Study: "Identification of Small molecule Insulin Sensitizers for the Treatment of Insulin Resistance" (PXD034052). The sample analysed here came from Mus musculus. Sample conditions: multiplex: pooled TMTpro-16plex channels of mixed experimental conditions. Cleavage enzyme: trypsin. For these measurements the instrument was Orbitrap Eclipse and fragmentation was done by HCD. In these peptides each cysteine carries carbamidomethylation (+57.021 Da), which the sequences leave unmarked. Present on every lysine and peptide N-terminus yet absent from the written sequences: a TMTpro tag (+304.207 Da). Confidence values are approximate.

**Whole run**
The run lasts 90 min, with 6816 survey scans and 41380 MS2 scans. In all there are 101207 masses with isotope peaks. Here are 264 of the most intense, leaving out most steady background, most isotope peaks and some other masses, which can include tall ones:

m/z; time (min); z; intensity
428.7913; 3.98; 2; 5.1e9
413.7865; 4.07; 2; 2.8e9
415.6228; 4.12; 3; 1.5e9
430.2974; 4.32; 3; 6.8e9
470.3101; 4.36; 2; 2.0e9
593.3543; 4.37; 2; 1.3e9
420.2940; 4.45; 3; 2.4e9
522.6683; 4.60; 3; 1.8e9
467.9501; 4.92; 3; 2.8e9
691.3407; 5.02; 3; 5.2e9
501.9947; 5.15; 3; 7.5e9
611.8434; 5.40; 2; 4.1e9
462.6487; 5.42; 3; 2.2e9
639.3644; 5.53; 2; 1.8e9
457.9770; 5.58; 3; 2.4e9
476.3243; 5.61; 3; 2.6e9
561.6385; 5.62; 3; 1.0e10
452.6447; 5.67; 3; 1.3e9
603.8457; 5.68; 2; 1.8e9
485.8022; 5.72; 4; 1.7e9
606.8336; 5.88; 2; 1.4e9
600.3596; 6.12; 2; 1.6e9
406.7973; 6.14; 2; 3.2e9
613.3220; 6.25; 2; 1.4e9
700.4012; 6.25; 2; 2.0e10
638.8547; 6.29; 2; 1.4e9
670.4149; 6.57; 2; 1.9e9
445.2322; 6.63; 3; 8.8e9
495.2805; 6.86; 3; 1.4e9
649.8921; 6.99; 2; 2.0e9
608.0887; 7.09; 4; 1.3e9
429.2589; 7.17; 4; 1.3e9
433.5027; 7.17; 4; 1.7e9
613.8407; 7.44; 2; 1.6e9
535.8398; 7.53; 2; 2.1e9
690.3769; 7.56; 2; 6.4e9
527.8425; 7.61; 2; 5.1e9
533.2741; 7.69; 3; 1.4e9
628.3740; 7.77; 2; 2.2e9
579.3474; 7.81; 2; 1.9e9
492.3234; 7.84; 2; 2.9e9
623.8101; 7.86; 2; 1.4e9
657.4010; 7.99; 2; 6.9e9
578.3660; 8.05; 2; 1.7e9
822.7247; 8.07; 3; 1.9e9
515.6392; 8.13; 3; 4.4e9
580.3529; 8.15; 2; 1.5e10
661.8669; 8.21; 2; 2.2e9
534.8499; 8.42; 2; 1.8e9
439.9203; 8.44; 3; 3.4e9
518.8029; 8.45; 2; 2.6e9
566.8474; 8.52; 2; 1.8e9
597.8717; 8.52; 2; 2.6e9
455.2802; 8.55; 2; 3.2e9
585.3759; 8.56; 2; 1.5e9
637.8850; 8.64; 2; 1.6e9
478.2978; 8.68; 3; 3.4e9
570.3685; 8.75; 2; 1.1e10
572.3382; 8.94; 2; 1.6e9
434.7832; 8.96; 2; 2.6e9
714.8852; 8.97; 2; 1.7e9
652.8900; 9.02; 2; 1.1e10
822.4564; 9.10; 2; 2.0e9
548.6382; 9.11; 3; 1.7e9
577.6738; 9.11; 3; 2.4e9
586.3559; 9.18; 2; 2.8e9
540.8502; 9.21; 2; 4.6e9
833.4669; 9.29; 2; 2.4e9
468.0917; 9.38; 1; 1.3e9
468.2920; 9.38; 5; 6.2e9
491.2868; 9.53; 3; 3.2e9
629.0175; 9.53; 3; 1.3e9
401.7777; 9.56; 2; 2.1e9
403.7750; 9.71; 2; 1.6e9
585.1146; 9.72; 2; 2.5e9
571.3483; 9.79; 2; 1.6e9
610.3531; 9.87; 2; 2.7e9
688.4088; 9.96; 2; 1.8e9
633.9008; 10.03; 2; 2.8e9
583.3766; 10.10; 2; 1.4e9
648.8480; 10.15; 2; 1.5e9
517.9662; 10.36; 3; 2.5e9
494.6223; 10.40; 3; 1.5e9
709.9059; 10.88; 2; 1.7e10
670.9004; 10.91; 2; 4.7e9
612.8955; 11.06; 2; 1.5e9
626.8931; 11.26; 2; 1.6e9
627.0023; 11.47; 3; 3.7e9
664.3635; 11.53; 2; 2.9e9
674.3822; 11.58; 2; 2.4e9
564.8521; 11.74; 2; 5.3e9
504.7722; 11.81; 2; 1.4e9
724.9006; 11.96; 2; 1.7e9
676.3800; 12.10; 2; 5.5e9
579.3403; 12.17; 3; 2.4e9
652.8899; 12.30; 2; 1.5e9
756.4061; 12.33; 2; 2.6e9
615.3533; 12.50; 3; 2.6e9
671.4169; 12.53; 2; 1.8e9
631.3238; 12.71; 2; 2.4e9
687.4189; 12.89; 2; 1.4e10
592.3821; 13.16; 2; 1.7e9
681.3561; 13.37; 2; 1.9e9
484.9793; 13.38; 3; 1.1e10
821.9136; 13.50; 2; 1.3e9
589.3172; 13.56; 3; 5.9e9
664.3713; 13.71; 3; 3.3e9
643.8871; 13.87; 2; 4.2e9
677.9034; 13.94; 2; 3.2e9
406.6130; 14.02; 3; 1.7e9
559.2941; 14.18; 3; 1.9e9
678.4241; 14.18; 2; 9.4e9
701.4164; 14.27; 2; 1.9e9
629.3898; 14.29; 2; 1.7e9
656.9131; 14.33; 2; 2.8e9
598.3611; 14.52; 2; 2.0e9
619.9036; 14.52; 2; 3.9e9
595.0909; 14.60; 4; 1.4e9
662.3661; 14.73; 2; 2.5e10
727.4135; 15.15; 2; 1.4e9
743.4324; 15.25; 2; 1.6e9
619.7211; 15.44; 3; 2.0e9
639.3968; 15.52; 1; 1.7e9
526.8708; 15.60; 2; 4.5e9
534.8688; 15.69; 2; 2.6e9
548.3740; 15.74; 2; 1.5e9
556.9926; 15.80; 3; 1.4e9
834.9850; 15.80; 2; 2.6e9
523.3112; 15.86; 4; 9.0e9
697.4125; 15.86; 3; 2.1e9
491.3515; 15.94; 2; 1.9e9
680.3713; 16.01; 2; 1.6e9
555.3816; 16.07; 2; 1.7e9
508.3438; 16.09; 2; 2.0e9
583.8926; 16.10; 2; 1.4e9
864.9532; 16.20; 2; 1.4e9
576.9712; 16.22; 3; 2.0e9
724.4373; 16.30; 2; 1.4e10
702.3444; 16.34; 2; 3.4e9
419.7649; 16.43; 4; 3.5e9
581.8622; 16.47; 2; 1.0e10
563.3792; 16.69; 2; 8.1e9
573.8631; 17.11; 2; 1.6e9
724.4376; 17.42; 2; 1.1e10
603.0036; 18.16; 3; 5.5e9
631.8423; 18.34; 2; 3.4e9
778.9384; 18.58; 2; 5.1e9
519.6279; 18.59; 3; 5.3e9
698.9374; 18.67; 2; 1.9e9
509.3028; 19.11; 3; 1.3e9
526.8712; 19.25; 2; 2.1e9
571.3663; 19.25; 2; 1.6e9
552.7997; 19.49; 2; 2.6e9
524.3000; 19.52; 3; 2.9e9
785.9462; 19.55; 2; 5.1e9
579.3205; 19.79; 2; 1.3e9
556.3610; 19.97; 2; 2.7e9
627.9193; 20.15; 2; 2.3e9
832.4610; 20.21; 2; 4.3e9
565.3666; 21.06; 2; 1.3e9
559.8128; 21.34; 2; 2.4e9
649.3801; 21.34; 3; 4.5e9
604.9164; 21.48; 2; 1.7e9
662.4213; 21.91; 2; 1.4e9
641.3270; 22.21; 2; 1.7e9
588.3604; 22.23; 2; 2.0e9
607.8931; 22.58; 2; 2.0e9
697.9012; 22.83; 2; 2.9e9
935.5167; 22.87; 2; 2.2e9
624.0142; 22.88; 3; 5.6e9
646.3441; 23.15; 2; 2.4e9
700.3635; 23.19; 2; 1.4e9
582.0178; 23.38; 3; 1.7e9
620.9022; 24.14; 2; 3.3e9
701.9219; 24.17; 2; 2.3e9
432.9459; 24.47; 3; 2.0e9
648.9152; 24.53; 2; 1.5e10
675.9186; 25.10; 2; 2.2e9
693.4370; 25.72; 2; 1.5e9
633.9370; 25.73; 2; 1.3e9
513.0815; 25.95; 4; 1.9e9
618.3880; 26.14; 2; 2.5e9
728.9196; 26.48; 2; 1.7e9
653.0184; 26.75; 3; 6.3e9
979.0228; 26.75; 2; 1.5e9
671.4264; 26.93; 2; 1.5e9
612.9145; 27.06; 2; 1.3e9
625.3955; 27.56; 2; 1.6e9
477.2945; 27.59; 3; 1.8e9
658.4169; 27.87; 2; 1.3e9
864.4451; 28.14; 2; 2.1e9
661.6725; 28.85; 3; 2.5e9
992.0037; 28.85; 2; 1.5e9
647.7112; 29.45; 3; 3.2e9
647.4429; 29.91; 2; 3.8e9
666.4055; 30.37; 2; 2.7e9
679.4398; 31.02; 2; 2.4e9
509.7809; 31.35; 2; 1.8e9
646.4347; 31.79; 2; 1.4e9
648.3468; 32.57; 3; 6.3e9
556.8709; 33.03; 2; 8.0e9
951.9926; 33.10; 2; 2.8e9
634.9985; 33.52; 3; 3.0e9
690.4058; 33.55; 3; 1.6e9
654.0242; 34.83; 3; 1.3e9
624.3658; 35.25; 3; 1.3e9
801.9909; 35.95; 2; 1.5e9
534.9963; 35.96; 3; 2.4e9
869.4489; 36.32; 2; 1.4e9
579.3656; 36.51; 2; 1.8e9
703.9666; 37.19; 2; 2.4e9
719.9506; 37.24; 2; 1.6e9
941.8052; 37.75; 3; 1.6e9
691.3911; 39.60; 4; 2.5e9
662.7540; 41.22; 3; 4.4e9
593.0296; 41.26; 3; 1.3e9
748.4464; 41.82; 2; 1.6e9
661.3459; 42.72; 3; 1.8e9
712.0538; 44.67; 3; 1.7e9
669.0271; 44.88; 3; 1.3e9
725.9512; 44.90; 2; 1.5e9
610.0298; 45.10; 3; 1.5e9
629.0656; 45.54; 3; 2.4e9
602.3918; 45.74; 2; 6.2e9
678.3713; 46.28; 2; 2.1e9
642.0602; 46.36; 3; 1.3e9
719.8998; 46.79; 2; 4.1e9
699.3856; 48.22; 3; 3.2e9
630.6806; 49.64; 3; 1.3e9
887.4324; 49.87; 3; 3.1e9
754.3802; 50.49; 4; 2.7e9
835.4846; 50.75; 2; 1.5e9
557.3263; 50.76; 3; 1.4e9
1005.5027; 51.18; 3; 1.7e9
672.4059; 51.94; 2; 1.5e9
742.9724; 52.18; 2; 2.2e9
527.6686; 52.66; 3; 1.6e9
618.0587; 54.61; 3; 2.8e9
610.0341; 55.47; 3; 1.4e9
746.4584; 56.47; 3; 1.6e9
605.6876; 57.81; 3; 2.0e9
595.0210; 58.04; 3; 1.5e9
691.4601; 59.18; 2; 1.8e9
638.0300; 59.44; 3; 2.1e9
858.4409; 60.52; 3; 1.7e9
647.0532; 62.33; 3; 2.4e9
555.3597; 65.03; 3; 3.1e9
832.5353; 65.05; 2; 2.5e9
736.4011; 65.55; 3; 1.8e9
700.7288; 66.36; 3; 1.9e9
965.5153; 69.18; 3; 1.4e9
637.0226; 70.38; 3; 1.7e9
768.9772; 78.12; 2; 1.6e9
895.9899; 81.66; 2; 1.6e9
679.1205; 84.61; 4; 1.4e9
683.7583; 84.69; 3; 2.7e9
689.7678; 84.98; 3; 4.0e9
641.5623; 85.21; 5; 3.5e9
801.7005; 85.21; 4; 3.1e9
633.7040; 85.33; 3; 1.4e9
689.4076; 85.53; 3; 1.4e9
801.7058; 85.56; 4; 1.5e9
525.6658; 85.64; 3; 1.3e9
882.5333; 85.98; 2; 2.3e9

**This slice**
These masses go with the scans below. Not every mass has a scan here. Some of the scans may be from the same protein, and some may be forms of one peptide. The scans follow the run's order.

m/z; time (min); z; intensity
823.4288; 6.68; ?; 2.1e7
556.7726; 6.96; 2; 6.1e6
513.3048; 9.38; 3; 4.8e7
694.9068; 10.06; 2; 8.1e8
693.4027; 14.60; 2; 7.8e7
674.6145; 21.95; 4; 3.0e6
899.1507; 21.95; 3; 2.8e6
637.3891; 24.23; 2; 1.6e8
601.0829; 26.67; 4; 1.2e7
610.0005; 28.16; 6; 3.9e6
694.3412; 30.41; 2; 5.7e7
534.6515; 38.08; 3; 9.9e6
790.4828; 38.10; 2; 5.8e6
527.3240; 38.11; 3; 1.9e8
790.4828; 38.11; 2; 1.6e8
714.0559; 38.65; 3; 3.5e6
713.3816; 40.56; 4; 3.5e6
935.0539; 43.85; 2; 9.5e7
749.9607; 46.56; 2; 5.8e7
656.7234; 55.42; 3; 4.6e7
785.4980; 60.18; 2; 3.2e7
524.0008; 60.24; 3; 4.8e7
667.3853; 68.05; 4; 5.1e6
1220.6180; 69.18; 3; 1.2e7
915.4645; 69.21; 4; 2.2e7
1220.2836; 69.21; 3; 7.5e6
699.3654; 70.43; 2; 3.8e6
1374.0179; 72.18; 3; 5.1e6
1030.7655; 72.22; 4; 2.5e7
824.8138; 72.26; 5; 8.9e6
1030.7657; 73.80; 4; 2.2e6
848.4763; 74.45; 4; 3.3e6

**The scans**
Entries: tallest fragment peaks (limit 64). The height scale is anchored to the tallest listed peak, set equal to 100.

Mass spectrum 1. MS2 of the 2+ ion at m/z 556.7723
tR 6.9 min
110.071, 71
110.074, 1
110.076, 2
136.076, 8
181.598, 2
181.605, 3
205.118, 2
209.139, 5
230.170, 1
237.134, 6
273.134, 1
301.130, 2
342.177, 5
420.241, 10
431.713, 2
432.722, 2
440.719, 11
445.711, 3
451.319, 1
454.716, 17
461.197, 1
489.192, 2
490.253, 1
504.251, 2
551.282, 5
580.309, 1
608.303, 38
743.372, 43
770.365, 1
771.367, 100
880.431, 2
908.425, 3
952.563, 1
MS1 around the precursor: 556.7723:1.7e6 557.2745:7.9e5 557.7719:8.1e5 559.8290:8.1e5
Annotated peaks: 205.12 y2, 342.18 y3, 420.24 b1, 551.28 b2, 608.30 b3, 771.37 b4, 908.43 b5, 454.72 b5++, 504.25 b6++, 445.71 b5-H2O++, 580.31 a3, 743.37 a4, 880.43 a5, 209.14 int(HV-CO), 237.13 int(HV), 273.13 int(YH-CO), 301.13 int(YH), 489.19 int(MGYH), 110.07 immonium H, 136.08 immonium Y
Plausible peptides:
1) DMGYHVS (0.99)

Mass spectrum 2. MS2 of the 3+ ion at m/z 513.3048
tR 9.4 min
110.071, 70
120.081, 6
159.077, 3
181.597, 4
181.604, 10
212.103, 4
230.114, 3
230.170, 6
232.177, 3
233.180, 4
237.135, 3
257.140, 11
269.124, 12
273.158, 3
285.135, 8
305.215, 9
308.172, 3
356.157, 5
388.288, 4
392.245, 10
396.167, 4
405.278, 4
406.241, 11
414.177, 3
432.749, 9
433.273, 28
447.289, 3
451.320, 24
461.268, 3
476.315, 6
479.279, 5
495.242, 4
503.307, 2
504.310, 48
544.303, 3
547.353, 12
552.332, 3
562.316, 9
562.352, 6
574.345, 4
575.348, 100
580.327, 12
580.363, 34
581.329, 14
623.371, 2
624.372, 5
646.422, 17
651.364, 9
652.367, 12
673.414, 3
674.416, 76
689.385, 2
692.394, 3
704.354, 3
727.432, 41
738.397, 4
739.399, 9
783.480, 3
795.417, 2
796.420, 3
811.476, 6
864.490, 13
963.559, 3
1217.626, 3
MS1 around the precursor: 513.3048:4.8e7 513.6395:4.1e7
Annotated peaks: 451.32 y1, 580.36 y2, 727.43 y3, 864.49 y4, 432.75 y4++, 963.56 y5, 433.27 b1, 504.31 b2, 575.35 b3, 674.42 b4, 811.48 b5, 406.24 b5++, 562.35 y2-H2O, 405.28 a1, 476.32 a2, 547.35 a3, 646.42 a4, 783.48 a5, 237.14 int(VH), 257.14 int(HF-CO), 285.14 int(HF), 308.17 int(AVH), 396.17 int(HFE-H2O), 414.18 int(HFE), 110.07 immonium H, 120.08 immonium F, 305.22 whole tag
Plausible peptides:
1) QAAVHFEK (0.99)

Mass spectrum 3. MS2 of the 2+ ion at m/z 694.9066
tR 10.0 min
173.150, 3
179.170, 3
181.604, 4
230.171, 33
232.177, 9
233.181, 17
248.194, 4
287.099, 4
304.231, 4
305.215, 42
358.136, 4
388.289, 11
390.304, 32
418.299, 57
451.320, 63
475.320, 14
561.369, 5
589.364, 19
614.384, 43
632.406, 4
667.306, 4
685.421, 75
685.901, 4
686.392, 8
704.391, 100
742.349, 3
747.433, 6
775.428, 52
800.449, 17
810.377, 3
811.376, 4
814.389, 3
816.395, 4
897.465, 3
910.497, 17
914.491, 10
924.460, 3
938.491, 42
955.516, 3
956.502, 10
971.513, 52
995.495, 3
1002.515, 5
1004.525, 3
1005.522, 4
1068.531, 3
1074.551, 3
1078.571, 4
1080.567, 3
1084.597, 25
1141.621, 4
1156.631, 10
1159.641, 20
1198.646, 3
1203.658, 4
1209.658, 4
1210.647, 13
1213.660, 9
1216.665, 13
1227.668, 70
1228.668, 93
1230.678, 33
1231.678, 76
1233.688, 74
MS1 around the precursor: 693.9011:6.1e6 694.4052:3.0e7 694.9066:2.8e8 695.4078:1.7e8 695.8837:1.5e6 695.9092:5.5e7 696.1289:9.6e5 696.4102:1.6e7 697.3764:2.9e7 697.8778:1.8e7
Annotated peaks: 451.32 y1, 614.38 y2, 685.42 y3, 800.45 y4, 914.49 y5, 971.51 y6, 418.30 b1, 475.32 b2, 589.36 b3, 704.39 b4, 775.43 b5, 938.49 b6, 897.47 y5-NH3, 390.30 a1, 561.37 a3, 747.43 a5, 910.50 a6, 685.90 precursor-H2O++, 686.39 precursor-NH3++, 287.10 int(GND), 358.14 int(GNDA), 305.22 whole tag
Plausible peptides:
1) LGNDAYK (0.99)

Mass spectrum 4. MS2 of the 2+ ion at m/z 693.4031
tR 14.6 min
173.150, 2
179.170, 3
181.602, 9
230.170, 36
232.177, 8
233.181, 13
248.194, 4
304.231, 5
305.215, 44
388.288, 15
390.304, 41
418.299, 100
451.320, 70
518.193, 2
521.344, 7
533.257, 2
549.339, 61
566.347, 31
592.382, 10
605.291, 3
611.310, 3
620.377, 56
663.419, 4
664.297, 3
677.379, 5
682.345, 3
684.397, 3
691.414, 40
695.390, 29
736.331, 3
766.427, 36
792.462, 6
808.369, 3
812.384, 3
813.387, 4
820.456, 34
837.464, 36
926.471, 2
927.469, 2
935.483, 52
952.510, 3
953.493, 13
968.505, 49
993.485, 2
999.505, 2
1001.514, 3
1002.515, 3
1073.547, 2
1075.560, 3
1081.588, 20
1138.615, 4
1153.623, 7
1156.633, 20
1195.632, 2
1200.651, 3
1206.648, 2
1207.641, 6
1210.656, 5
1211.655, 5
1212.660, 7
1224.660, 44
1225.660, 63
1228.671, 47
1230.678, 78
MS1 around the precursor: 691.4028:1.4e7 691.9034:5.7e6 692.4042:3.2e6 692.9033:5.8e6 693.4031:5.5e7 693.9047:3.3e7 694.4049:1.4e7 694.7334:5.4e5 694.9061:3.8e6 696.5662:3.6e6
Annotated peaks: no ion series assigned
Plausible peptides: no peptide assigned

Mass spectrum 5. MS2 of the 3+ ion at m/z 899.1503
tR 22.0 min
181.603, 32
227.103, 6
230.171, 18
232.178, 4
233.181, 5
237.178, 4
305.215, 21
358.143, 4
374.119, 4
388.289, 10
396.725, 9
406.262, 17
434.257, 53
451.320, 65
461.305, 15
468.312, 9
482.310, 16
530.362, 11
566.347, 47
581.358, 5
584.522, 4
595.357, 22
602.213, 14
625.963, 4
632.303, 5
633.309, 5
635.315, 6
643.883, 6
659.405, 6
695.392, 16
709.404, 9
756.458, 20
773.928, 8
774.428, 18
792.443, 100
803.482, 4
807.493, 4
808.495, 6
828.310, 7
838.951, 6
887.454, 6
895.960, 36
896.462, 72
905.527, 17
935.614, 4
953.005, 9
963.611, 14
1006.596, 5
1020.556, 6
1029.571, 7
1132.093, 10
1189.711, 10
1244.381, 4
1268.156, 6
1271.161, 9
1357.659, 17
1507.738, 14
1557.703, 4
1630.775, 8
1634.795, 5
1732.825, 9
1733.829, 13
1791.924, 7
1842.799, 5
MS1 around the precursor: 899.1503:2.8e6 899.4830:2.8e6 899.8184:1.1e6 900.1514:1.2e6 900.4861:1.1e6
Annotated peaks: 451.32 y1, 566.35 y2, 695.39 y3, 792.44 y4, 396.73 y4++, 905.53 y5, 1020.56 y6, 1732.83 y12, 434.26 b1, 963.61 b3, 482.31 b3++, 1189.71 b5, 595.36 b5++, 643.88 b6++, 709.40 b7++, 773.93 b8++, 895.96 b10++, 774.43 y4-H2O, 887.45 b10-NH3++, 406.26 a1, 935.61 a3, 227.10 int(PE), 358.14 int(EPM), 374.12 int(EED), 530.36 int(PK), 602.21 int(PMEED), 659.41 int(KPE), 756.46 int(PKPE), 305.22 whole tag, 896.46 b10++ 13C, 1733.83 y12 13C
Plausible peptides:
1) EPKPEPMEEDLPEN[Deamidated]K (0.99)

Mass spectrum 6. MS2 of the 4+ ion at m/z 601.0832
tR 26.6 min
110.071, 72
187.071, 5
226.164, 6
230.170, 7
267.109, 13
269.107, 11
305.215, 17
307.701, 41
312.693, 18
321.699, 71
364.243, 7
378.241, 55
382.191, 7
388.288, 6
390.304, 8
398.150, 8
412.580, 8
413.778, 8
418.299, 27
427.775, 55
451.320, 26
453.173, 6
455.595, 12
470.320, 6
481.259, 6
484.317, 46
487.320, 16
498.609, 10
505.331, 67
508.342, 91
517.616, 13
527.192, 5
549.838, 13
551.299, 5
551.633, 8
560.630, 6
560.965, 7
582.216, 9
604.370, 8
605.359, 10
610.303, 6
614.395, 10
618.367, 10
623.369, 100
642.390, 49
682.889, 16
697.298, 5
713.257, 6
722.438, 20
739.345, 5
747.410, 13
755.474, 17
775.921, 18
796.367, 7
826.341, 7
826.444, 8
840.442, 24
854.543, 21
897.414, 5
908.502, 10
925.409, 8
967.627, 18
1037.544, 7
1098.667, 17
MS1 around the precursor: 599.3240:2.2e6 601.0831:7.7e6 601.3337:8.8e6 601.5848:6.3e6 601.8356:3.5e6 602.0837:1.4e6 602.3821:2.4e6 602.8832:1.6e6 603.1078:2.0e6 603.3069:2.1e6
Annotated peaks: 451.32 y1, 226.16 y1++, 614.40 y2, 307.70 y2++, 364.24 y3++, 618.37 y7++, 682.89 y8++
Plausible peptides:
1) SGTTWISEVVYM[Oxidation]IYK (0.80)
2) other (0.20)

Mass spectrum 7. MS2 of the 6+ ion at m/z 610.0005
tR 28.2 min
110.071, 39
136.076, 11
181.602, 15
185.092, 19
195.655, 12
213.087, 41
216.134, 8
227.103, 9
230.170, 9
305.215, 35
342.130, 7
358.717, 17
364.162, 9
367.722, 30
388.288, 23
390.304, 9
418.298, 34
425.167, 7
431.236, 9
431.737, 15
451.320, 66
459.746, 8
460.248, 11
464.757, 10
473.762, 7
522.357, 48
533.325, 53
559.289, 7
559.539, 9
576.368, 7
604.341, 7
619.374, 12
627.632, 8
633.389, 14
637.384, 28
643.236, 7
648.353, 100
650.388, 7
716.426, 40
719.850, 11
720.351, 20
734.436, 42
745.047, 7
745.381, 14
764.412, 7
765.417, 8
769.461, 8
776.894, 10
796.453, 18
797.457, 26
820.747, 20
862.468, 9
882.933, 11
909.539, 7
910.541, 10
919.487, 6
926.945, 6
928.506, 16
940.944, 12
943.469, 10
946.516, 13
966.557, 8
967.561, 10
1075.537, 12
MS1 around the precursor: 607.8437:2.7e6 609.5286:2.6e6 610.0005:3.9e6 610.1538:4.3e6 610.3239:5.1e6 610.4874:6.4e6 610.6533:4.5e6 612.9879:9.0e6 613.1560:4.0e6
Annotated peaks: no ion series assigned
Plausible peptides: no reliable match

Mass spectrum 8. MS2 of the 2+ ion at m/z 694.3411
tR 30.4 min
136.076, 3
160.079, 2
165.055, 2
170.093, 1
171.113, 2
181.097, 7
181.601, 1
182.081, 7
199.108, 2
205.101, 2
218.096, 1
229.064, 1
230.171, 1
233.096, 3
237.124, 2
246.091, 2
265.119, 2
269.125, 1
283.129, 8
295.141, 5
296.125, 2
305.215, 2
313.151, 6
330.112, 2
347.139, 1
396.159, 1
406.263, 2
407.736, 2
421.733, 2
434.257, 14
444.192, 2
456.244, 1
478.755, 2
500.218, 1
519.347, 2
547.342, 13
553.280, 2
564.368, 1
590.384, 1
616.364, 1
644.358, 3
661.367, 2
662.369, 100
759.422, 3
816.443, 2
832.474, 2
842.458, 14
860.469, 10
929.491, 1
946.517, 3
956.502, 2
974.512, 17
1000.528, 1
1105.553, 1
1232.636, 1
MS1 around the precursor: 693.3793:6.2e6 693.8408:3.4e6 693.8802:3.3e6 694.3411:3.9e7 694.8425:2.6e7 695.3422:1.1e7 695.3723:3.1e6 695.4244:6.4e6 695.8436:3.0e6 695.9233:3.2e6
Annotated peaks: 182.08 y1, 283.13 y2, 434.26 b1, 547.34 b2, 662.37 b3, 759.42 b4, 860.47 b5, 974.51 b6, 1105.55 b7, 265.12 y2-H2O, 396.16 y3-H2O, 644.36 b3-H2O, 842.46 b5-H2O, 956.50 b6-H2O, 406.26 a1, 519.35 a2, 832.47 a5, 946.52 a6, 171.11 int(PT-CO), 181.10 int(PT-H2O), 199.11 int(PT), 205.10 int(MT-CO), 218.10 int(NM-CO), 233.10 int(MT), 246.09 int(NM), 295.14 int(PTN-H2O), 313.15 int(PTN), 347.14 int(TNM), 444.19 int(PTNM), 136.08 immonium Y, 305.22 whole tag
Plausible peptides:
1) ELDPTNMTY (0.99)

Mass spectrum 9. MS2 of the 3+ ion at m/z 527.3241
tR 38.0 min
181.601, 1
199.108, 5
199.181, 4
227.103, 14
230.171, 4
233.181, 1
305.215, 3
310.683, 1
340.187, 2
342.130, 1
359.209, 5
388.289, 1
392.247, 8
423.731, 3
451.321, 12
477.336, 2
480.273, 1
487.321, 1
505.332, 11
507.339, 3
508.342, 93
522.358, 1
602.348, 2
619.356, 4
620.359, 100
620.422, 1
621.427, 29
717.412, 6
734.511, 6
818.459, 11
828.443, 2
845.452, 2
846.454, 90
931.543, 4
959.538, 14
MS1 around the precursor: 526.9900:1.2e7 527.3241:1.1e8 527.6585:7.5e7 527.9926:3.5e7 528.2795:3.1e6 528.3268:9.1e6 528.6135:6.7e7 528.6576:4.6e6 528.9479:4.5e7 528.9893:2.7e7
Annotated peaks: 451.32 y1, 508.34 y2, 621.43 y3, 734.51 y4, 392.25 b1, 505.33 b2, 620.36 b3, 717.41 b4, 846.45 b5, 959.54 b6, 487.32 b2-H2O, 602.35 b3-H2O, 828.44 b5-H2O, 477.34 a2, 818.46 a5, 931.54 a6, 199.11 int(PE-CO), 227.10 int(PE), 340.19 int(PEL), 342.13 int(DPE), 305.22 whole tag
Plausible peptides:
1) SIDPELLGK (0.99)

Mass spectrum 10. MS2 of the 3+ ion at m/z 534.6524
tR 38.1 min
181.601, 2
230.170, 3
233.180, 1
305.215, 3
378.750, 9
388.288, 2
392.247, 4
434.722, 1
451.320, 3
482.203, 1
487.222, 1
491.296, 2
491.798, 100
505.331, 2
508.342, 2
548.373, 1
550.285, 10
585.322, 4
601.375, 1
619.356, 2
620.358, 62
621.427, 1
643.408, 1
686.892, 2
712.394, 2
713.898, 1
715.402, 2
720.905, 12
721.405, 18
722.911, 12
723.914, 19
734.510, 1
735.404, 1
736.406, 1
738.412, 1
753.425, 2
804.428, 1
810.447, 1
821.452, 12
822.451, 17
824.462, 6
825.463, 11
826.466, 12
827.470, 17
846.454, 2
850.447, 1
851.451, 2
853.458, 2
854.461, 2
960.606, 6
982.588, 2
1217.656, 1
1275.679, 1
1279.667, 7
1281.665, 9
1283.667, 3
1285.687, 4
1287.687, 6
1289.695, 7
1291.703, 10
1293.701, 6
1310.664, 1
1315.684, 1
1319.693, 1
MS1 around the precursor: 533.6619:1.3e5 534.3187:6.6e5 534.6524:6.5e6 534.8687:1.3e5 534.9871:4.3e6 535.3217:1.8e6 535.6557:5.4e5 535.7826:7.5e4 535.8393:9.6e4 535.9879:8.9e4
Compared with scan 9, the neutral mass is about 21.98 Da heavier. The peaks in common include that scan's b1, b2, b3, y1, y2, y3 and y4.
Annotated peaks: 451.32 y1, 508.34 y2, 621.43 y3, 734.51 y4, 982.59 y6, 491.80 y6++, 392.25 b1, 505.33 b2, 620.36 b3, 305.22 whole tag
Plausible peptides:
1) SIDPELLGK with a sodium ion in place of a proton (+21.982 Da); the site is not settled (0.90)

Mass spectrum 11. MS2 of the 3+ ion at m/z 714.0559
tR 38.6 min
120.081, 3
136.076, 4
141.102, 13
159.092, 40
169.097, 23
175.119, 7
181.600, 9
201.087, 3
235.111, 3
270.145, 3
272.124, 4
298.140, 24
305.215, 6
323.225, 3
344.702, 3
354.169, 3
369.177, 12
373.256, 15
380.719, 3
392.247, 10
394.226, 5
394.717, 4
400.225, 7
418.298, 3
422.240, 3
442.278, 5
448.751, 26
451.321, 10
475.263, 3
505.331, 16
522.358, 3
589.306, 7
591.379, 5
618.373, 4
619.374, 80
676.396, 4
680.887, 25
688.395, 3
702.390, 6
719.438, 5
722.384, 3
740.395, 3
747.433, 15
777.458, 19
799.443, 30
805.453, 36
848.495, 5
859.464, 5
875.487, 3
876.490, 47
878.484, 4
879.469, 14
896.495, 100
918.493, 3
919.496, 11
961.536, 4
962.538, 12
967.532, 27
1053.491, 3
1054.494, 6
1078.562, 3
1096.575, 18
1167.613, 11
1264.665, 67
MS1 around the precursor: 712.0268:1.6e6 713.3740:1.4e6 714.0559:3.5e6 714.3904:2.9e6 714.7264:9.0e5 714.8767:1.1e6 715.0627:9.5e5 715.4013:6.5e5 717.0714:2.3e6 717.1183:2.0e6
Annotated peaks: 175.12 y1, 475.26 y4, 589.31 y5, 702.39 y6, 799.44 y7, 400.23 y7++, 896.50 y8, 448.75 y8++, 967.53 y9, 1096.58 y10, 1167.61 y11, 1264.67 y12, 392.25 b1, 505.33 b2, 619.37 b3, 805.45 b4, 876.49 b5, 878.48 y8-H2O, 879.47 y8-NH3, 1078.56 y10-H2O, 859.46 b5-NH3, 591.38 a3, 777.46 a4, 848.50 a5, 141.10 int(AP-CO), 169.10 int(AP), 201.09 int(AE), 272.12 int(AEA), 298.14 int(PAE), 369.18 int(APAE), 422.24 int(PPLN), 159.09 immonium W, 305.22 whole tag
Plausible peptides:
1) SLNWAPAEAPPLNTAQR (0.99)

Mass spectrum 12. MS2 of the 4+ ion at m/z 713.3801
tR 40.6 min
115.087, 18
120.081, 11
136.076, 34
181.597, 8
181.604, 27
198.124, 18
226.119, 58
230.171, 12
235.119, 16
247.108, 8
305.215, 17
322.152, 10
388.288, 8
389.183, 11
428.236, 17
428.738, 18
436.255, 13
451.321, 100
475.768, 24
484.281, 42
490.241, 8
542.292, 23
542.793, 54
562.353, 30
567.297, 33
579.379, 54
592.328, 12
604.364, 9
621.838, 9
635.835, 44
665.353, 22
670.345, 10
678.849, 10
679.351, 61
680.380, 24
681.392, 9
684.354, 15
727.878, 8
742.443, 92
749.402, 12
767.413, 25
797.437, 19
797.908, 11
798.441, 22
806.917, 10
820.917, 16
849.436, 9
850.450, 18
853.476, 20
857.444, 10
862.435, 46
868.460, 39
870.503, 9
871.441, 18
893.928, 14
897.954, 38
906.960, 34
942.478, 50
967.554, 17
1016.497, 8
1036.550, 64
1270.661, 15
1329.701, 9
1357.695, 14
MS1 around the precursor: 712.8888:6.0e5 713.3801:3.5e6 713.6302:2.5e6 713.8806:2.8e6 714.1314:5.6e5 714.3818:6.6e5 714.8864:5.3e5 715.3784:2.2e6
Annotated peaks: 451.32 y1, 579.38 y2, 742.44 y3, 870.50 y4, 967.55 y5, 484.28 y5++, 436.26 b1, 567.30 b2, 680.38 b3, 767.41 b4, 868.46 b5, 1036.55 b7, 1270.66 b9, 635.84 b9++, 1357.70 b10, 679.35 b10++, 727.88 b11++, 820.92 b12++, 871.44 b13++, 906.96 b14++, 942.48 b15++, 562.35 y2-NH3, 853.48 y4-NH3, 475.77 y5-NH3++, 749.40 b4-H2O, 850.45 b5-H2O, 670.35 b10-H2O++, 862.44 b13-H2O++, 897.95 b14-H2O++, 1329.70 a10, 198.12 int(PQ-CO), 226.12 int(PQ), 235.12 int(PH), 322.15 int(PHS), 389.18 int(PQY), 490.24 int(PAPHS), 136.08 immonium Y, 305.22 whole tag
Plausible peptides:
1) MMISTPAPHSPWTAAPQYQK (0.99)

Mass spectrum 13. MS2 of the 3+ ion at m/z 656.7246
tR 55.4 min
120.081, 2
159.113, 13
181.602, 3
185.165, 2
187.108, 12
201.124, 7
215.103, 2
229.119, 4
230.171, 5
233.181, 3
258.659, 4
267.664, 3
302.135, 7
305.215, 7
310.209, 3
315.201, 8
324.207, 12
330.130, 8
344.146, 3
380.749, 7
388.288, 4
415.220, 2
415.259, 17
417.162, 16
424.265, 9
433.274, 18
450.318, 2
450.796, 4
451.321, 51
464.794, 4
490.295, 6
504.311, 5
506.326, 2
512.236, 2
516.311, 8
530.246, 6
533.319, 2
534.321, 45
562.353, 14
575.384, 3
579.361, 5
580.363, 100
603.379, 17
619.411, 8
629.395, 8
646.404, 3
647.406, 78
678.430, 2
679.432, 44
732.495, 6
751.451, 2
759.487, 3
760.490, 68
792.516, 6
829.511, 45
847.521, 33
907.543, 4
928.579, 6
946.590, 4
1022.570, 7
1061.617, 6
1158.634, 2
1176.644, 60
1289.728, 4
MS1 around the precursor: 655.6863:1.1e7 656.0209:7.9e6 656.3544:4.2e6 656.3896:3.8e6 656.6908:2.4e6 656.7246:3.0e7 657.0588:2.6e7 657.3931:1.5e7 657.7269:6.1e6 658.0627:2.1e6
Annotated peaks: 451.32 y1, 580.36 y2, 679.43 y3, 792.52 y4, 907.54 y5, 1022.57 y6, 433.27 b1, 534.32 b2, 647.41 b3, 760.49 b4, 847.52 b5, 946.59 b6, 1061.62 b7, 1176.64 b8, 1289.73 b9, 562.35 y2-H2O, 516.31 b2-H2O, 629.40 b3-H2O, 829.51 b5-H2O, 928.58 b6-H2O, 1158.63 b8-H2O, 506.33 a2, 619.41 a3, 732.50 a4, 159.11 int(SV-CO), 187.11 int(SV), 201.12 int(LS), 215.10 int(VD), 229.12 int(DL), 302.14 int(SVD), 330.13 int(VDD), 344.15 int(DDL), 415.22 int(LSVD), 417.16 int(SVDD), 305.22 whole tag
Plausible peptides:
1) QTLLSVDDLVEK (0.99)

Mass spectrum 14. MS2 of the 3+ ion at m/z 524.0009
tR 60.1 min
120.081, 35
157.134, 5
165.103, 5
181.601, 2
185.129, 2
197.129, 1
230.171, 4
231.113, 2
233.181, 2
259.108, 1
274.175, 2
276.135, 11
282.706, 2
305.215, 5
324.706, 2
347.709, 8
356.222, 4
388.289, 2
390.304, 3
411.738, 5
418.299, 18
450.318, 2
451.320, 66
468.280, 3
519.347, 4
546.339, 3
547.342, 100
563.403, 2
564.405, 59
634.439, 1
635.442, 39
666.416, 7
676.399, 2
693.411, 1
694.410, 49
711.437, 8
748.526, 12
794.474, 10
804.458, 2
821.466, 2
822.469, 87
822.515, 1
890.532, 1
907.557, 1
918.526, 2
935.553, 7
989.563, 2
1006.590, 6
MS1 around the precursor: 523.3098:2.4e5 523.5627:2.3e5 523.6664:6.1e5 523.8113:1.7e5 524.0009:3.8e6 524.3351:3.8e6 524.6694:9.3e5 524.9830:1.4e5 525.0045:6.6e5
Annotated peaks: 451.32 y1, 564.41 y2, 282.71 y2++, 635.44 y3, 748.53 y4, 418.30 b1, 547.34 b2, 694.41 b3, 822.47 b4, 935.55 b5, 1006.59 b6, 676.40 b3-H2O, 804.46 b4-H2O, 918.53 b5-NH3, 989.56 b6-NH3, 390.30 a1, 519.35 a2, 666.42 a3, 794.47 a4, 907.56 a5, 157.13 int(LA-CO), 185.13 int(LA), 276.14 int(FQ), 120.08 immonium F, 305.22 whole tag
Plausible peptides:
1) LEFQLALK (0.99)

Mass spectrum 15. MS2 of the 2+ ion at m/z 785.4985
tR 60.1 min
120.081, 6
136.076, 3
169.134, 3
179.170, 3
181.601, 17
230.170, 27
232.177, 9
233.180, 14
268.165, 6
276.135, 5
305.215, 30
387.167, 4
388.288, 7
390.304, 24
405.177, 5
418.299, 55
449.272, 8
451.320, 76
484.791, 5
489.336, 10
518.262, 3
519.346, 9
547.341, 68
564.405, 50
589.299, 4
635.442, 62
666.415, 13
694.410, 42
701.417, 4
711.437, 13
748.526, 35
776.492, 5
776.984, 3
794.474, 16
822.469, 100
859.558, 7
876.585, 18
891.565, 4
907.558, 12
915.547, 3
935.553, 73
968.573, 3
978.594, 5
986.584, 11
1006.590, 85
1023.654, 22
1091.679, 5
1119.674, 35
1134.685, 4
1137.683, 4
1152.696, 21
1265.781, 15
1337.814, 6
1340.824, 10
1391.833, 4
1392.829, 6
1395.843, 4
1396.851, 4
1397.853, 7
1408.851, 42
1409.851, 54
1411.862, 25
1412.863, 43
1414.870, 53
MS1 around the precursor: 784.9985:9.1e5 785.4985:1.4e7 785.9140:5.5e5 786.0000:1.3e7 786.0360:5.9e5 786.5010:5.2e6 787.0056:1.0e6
Same neutral mass as scan 14, in a different charge state and at about the same time. Shared peaks include that scan's b3, b4, b5, b6, y1, y2, y3 and y4.
Annotated peaks: 451.32 y1, 564.41 y2, 635.44 y3, 748.53 y4, 876.59 y5, 1023.65 y6, 1152.70 y7, 418.30 b1, 547.34 b2, 694.41 b3, 822.47 b4, 935.55 b5, 1006.59 b6, 1119.67 b7, 859.56 y5-NH3, 1134.69 y7-H2O, 390.30 a1, 519.35 a2, 666.42 a3, 794.47 a4, 907.56 a5, 978.59 a6, 1091.68 a7, 776.49 precursor-H2O++, 776.98 precursor-NH3++, 276.14 int(FQ), 387.17 int(EFQ-H2O), 405.18 int(EFQ), 518.26 int(EFQL), 120.08 immonium F, 305.22 whole tag
Plausible peptides:
1) LEFQLALK (0.99)

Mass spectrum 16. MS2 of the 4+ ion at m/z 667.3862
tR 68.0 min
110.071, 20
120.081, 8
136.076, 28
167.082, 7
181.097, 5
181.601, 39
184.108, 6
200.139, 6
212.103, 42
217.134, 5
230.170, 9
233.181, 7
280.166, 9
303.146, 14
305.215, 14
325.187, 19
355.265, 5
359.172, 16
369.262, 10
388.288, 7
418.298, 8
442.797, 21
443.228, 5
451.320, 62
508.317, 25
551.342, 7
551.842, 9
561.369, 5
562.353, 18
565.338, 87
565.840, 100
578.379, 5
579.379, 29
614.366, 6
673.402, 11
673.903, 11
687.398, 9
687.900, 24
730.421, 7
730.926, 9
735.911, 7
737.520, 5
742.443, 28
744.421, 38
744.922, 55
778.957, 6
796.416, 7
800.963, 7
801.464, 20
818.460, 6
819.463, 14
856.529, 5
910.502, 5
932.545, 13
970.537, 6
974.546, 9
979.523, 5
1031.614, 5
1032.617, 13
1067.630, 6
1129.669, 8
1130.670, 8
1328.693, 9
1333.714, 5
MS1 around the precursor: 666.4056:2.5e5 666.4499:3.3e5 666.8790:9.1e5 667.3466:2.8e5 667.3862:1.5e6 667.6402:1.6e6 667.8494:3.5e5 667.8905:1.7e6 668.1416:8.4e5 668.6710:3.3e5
Annotated peaks: 451.32 y1, 579.38 y2, 742.44 y3, 737.52 b1, 369.26 b1++, 442.80 b2++, 508.32 b3++, 1129.67 b4, 565.34 b4++, 687.40 b6++, 744.42 b7++, 800.96 b8++, 561.37 y2-H2O, 562.35 y2-NH3, 735.91 b7-NH3++, 325.19 int(NLP), 359.17 int(NPF), 120.08 immonium F, 136.08 immonium Y, 305.22 whole tag, 565.84 b4++ 13C, 744.92 b7++ 13C, 1130.67 b4 13C
Plausible peptides:
1) KFMNPFNLPNLYQK (0.99)

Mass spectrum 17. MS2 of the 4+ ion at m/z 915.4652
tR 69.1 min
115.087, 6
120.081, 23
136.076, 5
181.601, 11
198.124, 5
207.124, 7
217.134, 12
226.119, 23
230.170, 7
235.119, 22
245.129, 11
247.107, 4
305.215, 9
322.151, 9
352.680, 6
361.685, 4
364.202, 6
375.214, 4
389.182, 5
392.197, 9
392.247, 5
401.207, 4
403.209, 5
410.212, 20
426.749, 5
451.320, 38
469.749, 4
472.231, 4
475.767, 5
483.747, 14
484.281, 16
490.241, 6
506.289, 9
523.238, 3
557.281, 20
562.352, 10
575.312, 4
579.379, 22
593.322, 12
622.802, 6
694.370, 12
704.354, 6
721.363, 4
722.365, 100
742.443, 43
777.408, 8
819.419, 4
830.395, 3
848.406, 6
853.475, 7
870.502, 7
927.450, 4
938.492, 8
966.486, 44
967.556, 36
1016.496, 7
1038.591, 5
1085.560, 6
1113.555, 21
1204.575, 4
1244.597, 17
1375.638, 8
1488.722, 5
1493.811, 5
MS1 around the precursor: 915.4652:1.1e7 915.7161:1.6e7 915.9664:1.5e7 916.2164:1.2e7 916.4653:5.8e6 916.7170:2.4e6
Against scan 12, this peptide measures about 808.34 Da heavier. Recurring here: scan 12's y1, y2, y3, y4, y5 and y5++. Moved by the same mass: scan 12's b1 to 1244.60 (b8 here), b2 to 1375.64 (b9 here), b3 to 1488.72 (b10 here).
Annotated peaks: 451.32 y1, 579.38 y2, 742.44 y3, 870.50 y4, 967.56 y5, 484.28 y5++, 1038.59 y6, 1493.81 y10, 392.25 b1, 506.29 b2, 593.32 b3, 722.37 b4, 819.42 b5, 966.49 b6, 1113.56 b7, 1244.60 b8, 1375.64 b9, 1488.72 b10, 562.35 y2-NH3, 853.48 y4-NH3, 475.77 y5-NH3++, 575.31 b3-H2O, 704.35 b4-H2O, 694.37 a4, 938.49 a6, 1085.56 a7, 198.12 int(PQ-CO), 207.12 int(PH-CO), 217.13 int(PF-CO), 226.12 int(PQ), 235.12 int(PH), 245.13 int(PF), 322.15 int(PHS), 389.18 int(PQY), 392.20 int(PFF), 403.21 int(PAPH), 490.24 int(PAPHS), 523.24 int(PFFM), 120.08 immonium F, 136.08 immonium Y, 305.22 whole tag
Plausible peptides:
1) SNSEPFFMMISTPAPHSPWTAAPQYQK (0.99)

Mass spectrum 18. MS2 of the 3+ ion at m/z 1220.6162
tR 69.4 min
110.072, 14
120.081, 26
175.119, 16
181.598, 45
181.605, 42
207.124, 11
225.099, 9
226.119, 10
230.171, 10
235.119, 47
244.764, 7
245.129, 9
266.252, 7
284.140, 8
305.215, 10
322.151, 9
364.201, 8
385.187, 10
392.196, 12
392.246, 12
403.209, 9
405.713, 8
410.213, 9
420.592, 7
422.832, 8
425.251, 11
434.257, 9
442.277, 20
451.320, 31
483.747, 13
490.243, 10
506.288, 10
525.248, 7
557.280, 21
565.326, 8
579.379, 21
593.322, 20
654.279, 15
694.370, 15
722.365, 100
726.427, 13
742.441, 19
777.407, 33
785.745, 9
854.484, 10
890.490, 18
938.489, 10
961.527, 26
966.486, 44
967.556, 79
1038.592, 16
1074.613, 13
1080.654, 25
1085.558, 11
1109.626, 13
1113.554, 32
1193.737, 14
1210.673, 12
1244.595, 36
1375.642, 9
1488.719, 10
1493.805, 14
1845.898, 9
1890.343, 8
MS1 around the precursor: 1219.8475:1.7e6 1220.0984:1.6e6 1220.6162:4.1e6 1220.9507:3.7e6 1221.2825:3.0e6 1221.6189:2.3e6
Annotated peaks: 451.32 y1, 579.38 y2, 742.44 y3, 967.56 y5, 1038.59 y6, 1109.63 y7, 1210.67 y8, 1493.81 y10, 392.25 b1, 506.29 b2, 593.32 b3, 722.37 b4, 966.49 b6, 1113.55 b7, 1244.60 b8, 1375.64 b9, 1488.72 b10, 565.33 a3, 694.37 a4, 938.49 a6, 1085.56 a7, 207.12 int(PH-CO), 225.10 int(HS), 226.12 int(PQ), 235.12 int(PH), 245.13 int(PF), 284.14 int(PW), 322.15 int(PHS), 385.19 int(PWT), 392.20 int(PFF), 403.21 int(PAPH), 490.24 int(PAPHS), 654.28 int(PFFMM), 110.07 immonium H, 120.08 immonium F, 305.22 whole tag
Plausible peptides:
1) SNSEPFFMMISTPAPHSPWTAAPQYQK picked at isotope +1 (0.99)

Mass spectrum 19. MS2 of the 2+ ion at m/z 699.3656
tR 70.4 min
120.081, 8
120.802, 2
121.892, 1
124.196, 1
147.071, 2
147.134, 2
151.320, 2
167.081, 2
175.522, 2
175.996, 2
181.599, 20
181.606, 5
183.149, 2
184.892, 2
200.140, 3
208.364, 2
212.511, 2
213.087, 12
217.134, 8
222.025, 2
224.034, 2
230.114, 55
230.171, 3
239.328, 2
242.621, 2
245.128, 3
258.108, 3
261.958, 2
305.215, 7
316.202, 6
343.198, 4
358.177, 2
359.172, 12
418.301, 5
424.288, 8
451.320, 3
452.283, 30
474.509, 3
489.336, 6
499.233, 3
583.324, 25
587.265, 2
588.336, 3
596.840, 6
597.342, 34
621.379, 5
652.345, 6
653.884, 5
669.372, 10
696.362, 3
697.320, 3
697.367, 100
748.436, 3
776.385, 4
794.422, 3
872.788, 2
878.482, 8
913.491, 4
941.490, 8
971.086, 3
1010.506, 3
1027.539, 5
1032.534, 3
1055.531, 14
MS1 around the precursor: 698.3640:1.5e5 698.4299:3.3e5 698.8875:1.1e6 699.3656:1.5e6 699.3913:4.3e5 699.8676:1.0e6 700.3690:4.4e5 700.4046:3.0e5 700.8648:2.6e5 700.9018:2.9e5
Annotated peaks: 230.11 y2, 343.20 y3, 452.28 b1, 583.32 b2, 697.37 b3, 794.42 b4, 941.49 b5, 1055.53 b6, 213.09 y2-NH3, 424.29 a1, 669.37 a3, 913.49 a5, 1027.54 a6, 217.13 int(PF-CO), 245.13 int(PF), 359.17 int(NPF), 120.08 immonium F, 305.22 whole tag
Plausible peptides:
1) FMNPFNLPN (0.99)

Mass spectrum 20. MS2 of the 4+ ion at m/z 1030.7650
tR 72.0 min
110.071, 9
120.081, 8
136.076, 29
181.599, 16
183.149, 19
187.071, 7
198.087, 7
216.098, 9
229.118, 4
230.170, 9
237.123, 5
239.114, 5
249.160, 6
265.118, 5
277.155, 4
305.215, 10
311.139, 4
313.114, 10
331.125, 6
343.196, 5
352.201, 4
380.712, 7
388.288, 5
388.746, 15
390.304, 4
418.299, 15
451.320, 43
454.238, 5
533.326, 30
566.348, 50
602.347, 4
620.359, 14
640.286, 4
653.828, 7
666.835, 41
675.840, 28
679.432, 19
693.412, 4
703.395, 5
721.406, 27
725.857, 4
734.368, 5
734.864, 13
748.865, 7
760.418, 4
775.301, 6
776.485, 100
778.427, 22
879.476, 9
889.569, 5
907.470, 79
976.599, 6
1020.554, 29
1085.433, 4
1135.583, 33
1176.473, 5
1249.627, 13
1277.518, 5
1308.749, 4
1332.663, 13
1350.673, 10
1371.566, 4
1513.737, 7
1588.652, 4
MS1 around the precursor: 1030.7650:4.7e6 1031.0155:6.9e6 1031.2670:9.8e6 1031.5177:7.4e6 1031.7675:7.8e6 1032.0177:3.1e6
Annotated peaks: 451.32 y1, 566.35 y2, 679.43 y3, 776.49 y4, 388.75 y4++, 889.57 y5, 976.60 y6, 1308.75 y9, 418.30 b1, 533.33 b2, 620.36 b3, 721.41 b4, 778.43 b5, 907.47 b6, 1020.55 b7, 1135.58 b8, 1249.63 b9, 1350.67 b10, 1513.74 b11, 602.35 b3-H2O, 703.40 b4-H2O, 760.42 b5-H2O, 1332.66 b10-H2O, 390.30 a1, 693.41 a4, 879.48 a6, 187.07 int(GE), 198.09 int(NT-H2O), 216.10 int(NT), 229.12 int(LD), 237.12 int(TY-CO), 239.11 int(HT), 249.16 int(YI-CO), 265.12 int(TY), 277.16 int(YI), 311.14 int(FY), 313.11 int(DNT-H2O), 331.13 int(DNT), 110.07 immonium H, 120.08 immonium F, 136.08 immonium Y, 305.22 whole tag
Plausible peptides:
1) LDSTGELDNTYIFYTSDNGYHTGQFSLPIDK (0.99)

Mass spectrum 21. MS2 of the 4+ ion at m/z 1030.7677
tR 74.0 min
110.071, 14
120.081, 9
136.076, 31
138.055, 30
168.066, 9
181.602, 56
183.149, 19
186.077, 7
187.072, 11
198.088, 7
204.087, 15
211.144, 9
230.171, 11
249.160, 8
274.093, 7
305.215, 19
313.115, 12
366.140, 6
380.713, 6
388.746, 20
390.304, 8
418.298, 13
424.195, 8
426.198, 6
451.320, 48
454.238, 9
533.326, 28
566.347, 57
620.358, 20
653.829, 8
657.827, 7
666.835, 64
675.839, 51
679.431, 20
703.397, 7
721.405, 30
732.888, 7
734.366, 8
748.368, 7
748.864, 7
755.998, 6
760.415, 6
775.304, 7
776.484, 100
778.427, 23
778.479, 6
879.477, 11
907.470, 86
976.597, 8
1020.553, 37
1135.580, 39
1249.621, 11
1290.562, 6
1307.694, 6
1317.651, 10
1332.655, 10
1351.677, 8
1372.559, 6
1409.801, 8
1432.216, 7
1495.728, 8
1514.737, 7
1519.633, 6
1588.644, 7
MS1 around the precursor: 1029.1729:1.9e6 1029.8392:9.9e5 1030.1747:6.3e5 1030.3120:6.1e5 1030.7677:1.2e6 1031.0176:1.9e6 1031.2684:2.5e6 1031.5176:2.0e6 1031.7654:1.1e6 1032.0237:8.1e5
Same precursor as scan 20, but 2 min later. Recurring here: scan 20's b8, b9, y1, y2, y3, y4, y4++ and y6.
Annotated peaks: 451.32 y1, 566.35 y2, 679.43 y3, 776.48 y4, 388.75 y4++, 976.60 y6, 1409.80 y10, 418.30 b1, 533.33 b2, 620.36 b3, 721.41 b4, 778.43 b5, 907.47 b6, 1020.55 b7, 1135.58 b8, 1249.62 b9, 703.40 b4-H2O, 760.42 b5-H2O, 1332.66 b10-H2O, 1495.73 b11-H2O, 390.30 a1, 879.48 a6, 183.15 int(LP-CO), 187.07 int(GE), 211.14 int(LP), 424.20 int(HTGQ), 110.07 immonium H, 120.08 immonium F, 136.08 immonium Y, 305.22 whole tag
Plausible peptides:
1) LDSTGELDNTYIFYTSDNGYHTGQFSLPIDK (0.99)

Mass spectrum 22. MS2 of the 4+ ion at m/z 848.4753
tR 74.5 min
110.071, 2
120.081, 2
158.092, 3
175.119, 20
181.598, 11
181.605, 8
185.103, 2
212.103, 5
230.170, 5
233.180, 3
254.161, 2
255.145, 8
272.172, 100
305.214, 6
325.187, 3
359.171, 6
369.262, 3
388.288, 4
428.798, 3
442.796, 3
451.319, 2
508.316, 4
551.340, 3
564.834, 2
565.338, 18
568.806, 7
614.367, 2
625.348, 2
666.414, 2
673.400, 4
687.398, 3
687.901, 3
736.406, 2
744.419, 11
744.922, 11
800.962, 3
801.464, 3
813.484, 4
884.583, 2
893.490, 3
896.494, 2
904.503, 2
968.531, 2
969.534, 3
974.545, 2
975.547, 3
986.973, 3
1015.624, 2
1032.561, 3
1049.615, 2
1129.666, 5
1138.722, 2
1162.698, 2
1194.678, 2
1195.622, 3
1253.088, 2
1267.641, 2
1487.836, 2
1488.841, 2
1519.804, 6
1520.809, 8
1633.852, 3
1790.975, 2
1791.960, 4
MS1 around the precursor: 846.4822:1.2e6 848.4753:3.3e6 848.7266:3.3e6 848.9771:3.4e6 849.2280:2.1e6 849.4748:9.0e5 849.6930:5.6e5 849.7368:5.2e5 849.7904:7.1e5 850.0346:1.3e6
Against scan 16, the neutral mass is about 724.36 Da heavier. The peaks in common include that scan's b1++, b2++, b3++, b4, b4++, b6++, b7++ and b8++.
Annotated peaks: 175.12 y1, 272.17 y2, 1790.98 y12, 369.26 b1++, 884.58 b2, 442.80 b2++, 1015.62 b3, 508.32 b3++, 1129.67 b4, 565.34 b4++, 687.40 b6++, 1487.84 b7, 744.42 b7++, 800.96 b8++, 158.09 y1-NH3, 254.16 y2-H2O, 255.15 y2-NH3, 212.10 int(NP), 325.19 int(NLP), 359.17 int(NPF), 120.08 immonium F, 305.21 whole tag, 687.90 b6++ 13C, 744.92 b7++ 13C, 801.46 b8++ 13C, 1488.84 b7 13C
Plausible peptides:
1) KFMNPFNLPNLYQKLENDPR (0.90)

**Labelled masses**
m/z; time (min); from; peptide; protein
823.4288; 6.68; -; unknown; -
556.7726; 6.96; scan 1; DMGYHVS; Atp6v1a
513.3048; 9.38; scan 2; QAAVHFEK; Stip1
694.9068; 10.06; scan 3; LGNDAYK; Stip1
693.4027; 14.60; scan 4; unknown; -
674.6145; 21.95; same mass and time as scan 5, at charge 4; EPKPEPMEEDLPEN[Deamidated]K; Stip1
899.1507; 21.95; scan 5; EPKPEPMEEDLPEN[Deamidated]K; Stip1
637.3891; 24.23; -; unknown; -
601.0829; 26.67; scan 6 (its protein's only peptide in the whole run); SGTTWISEVVYM[Oxidation]IYK (uncertain); Sult1e1, if the peptide is right (rests on one peptide)
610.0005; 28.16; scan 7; unknown; -
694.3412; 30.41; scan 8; ELDPTNMTY; Stip1
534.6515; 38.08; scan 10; SIDPELLGK and a sodium ion in place of a proton (+21.982 Da), position not fixed by the fragments; Gns
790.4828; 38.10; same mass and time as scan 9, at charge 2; SIDPELLGK; Gns
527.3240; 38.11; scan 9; SIDPELLGK; Gns
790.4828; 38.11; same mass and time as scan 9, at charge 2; SIDPELLGK; Gns
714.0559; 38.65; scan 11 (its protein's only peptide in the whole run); SLNWAPAEAPPLNTAQR; Paxip1 (rests on one peptide)
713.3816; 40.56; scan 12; MMISTPAPHSPWTAAPQYQK; Gns
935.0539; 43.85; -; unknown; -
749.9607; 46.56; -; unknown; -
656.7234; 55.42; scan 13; QTLLSVDDLVEK; Gns
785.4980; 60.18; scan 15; LEFQLALK; Stip1
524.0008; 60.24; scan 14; LEFQLALK; Stip1
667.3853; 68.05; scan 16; KFMNPFNLPNLYQK; Stip1
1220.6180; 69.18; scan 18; SNSEPFFMMISTPAPHSPWTAAPQYQK picked at isotope +1; Gns
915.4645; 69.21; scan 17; SNSEPFFMMISTPAPHSPWTAAPQYQK; Gns
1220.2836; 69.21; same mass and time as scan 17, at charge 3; SNSEPFFMMISTPAPHSPWTAAPQYQK; Gns
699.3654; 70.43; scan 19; FMNPFNLPN; Stip1
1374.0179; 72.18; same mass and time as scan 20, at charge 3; LDSTGELDNTYIFYTSDNGYHTGQFSLPIDK; Gns
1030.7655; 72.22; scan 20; LDSTGELDNTYIFYTSDNGYHTGQFSLPIDK; Gns
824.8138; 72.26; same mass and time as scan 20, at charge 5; LDSTGELDNTYIFYTSDNGYHTGQFSLPIDK; Gns
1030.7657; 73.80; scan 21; LDSTGELDNTYIFYTSDNGYHTGQFSLPIDK; Gns
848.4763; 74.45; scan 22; KFMNPFNLPNLYQKLENDPR; Stip1

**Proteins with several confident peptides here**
- Scans 2, 3, 5, 8, 14, 15, 16, 19 and 22: 8 peptides of Stress-induced-phosphoprotein 1 (Stip1, Q60864). These scans cover residues 123-142, 208-222, 231-237, 253-261, 265-272 and 408-415 of its 543 residues.
- Scans 9, 10, 12, 13, 17, 18, 20 and 21: 5 peptides of N-acetylglucosamine-6-sulfatase (Gns, Q8BFR4). These scans cover residues 212-238, 286-297, 302-332 and 486-494 of its 544 residues.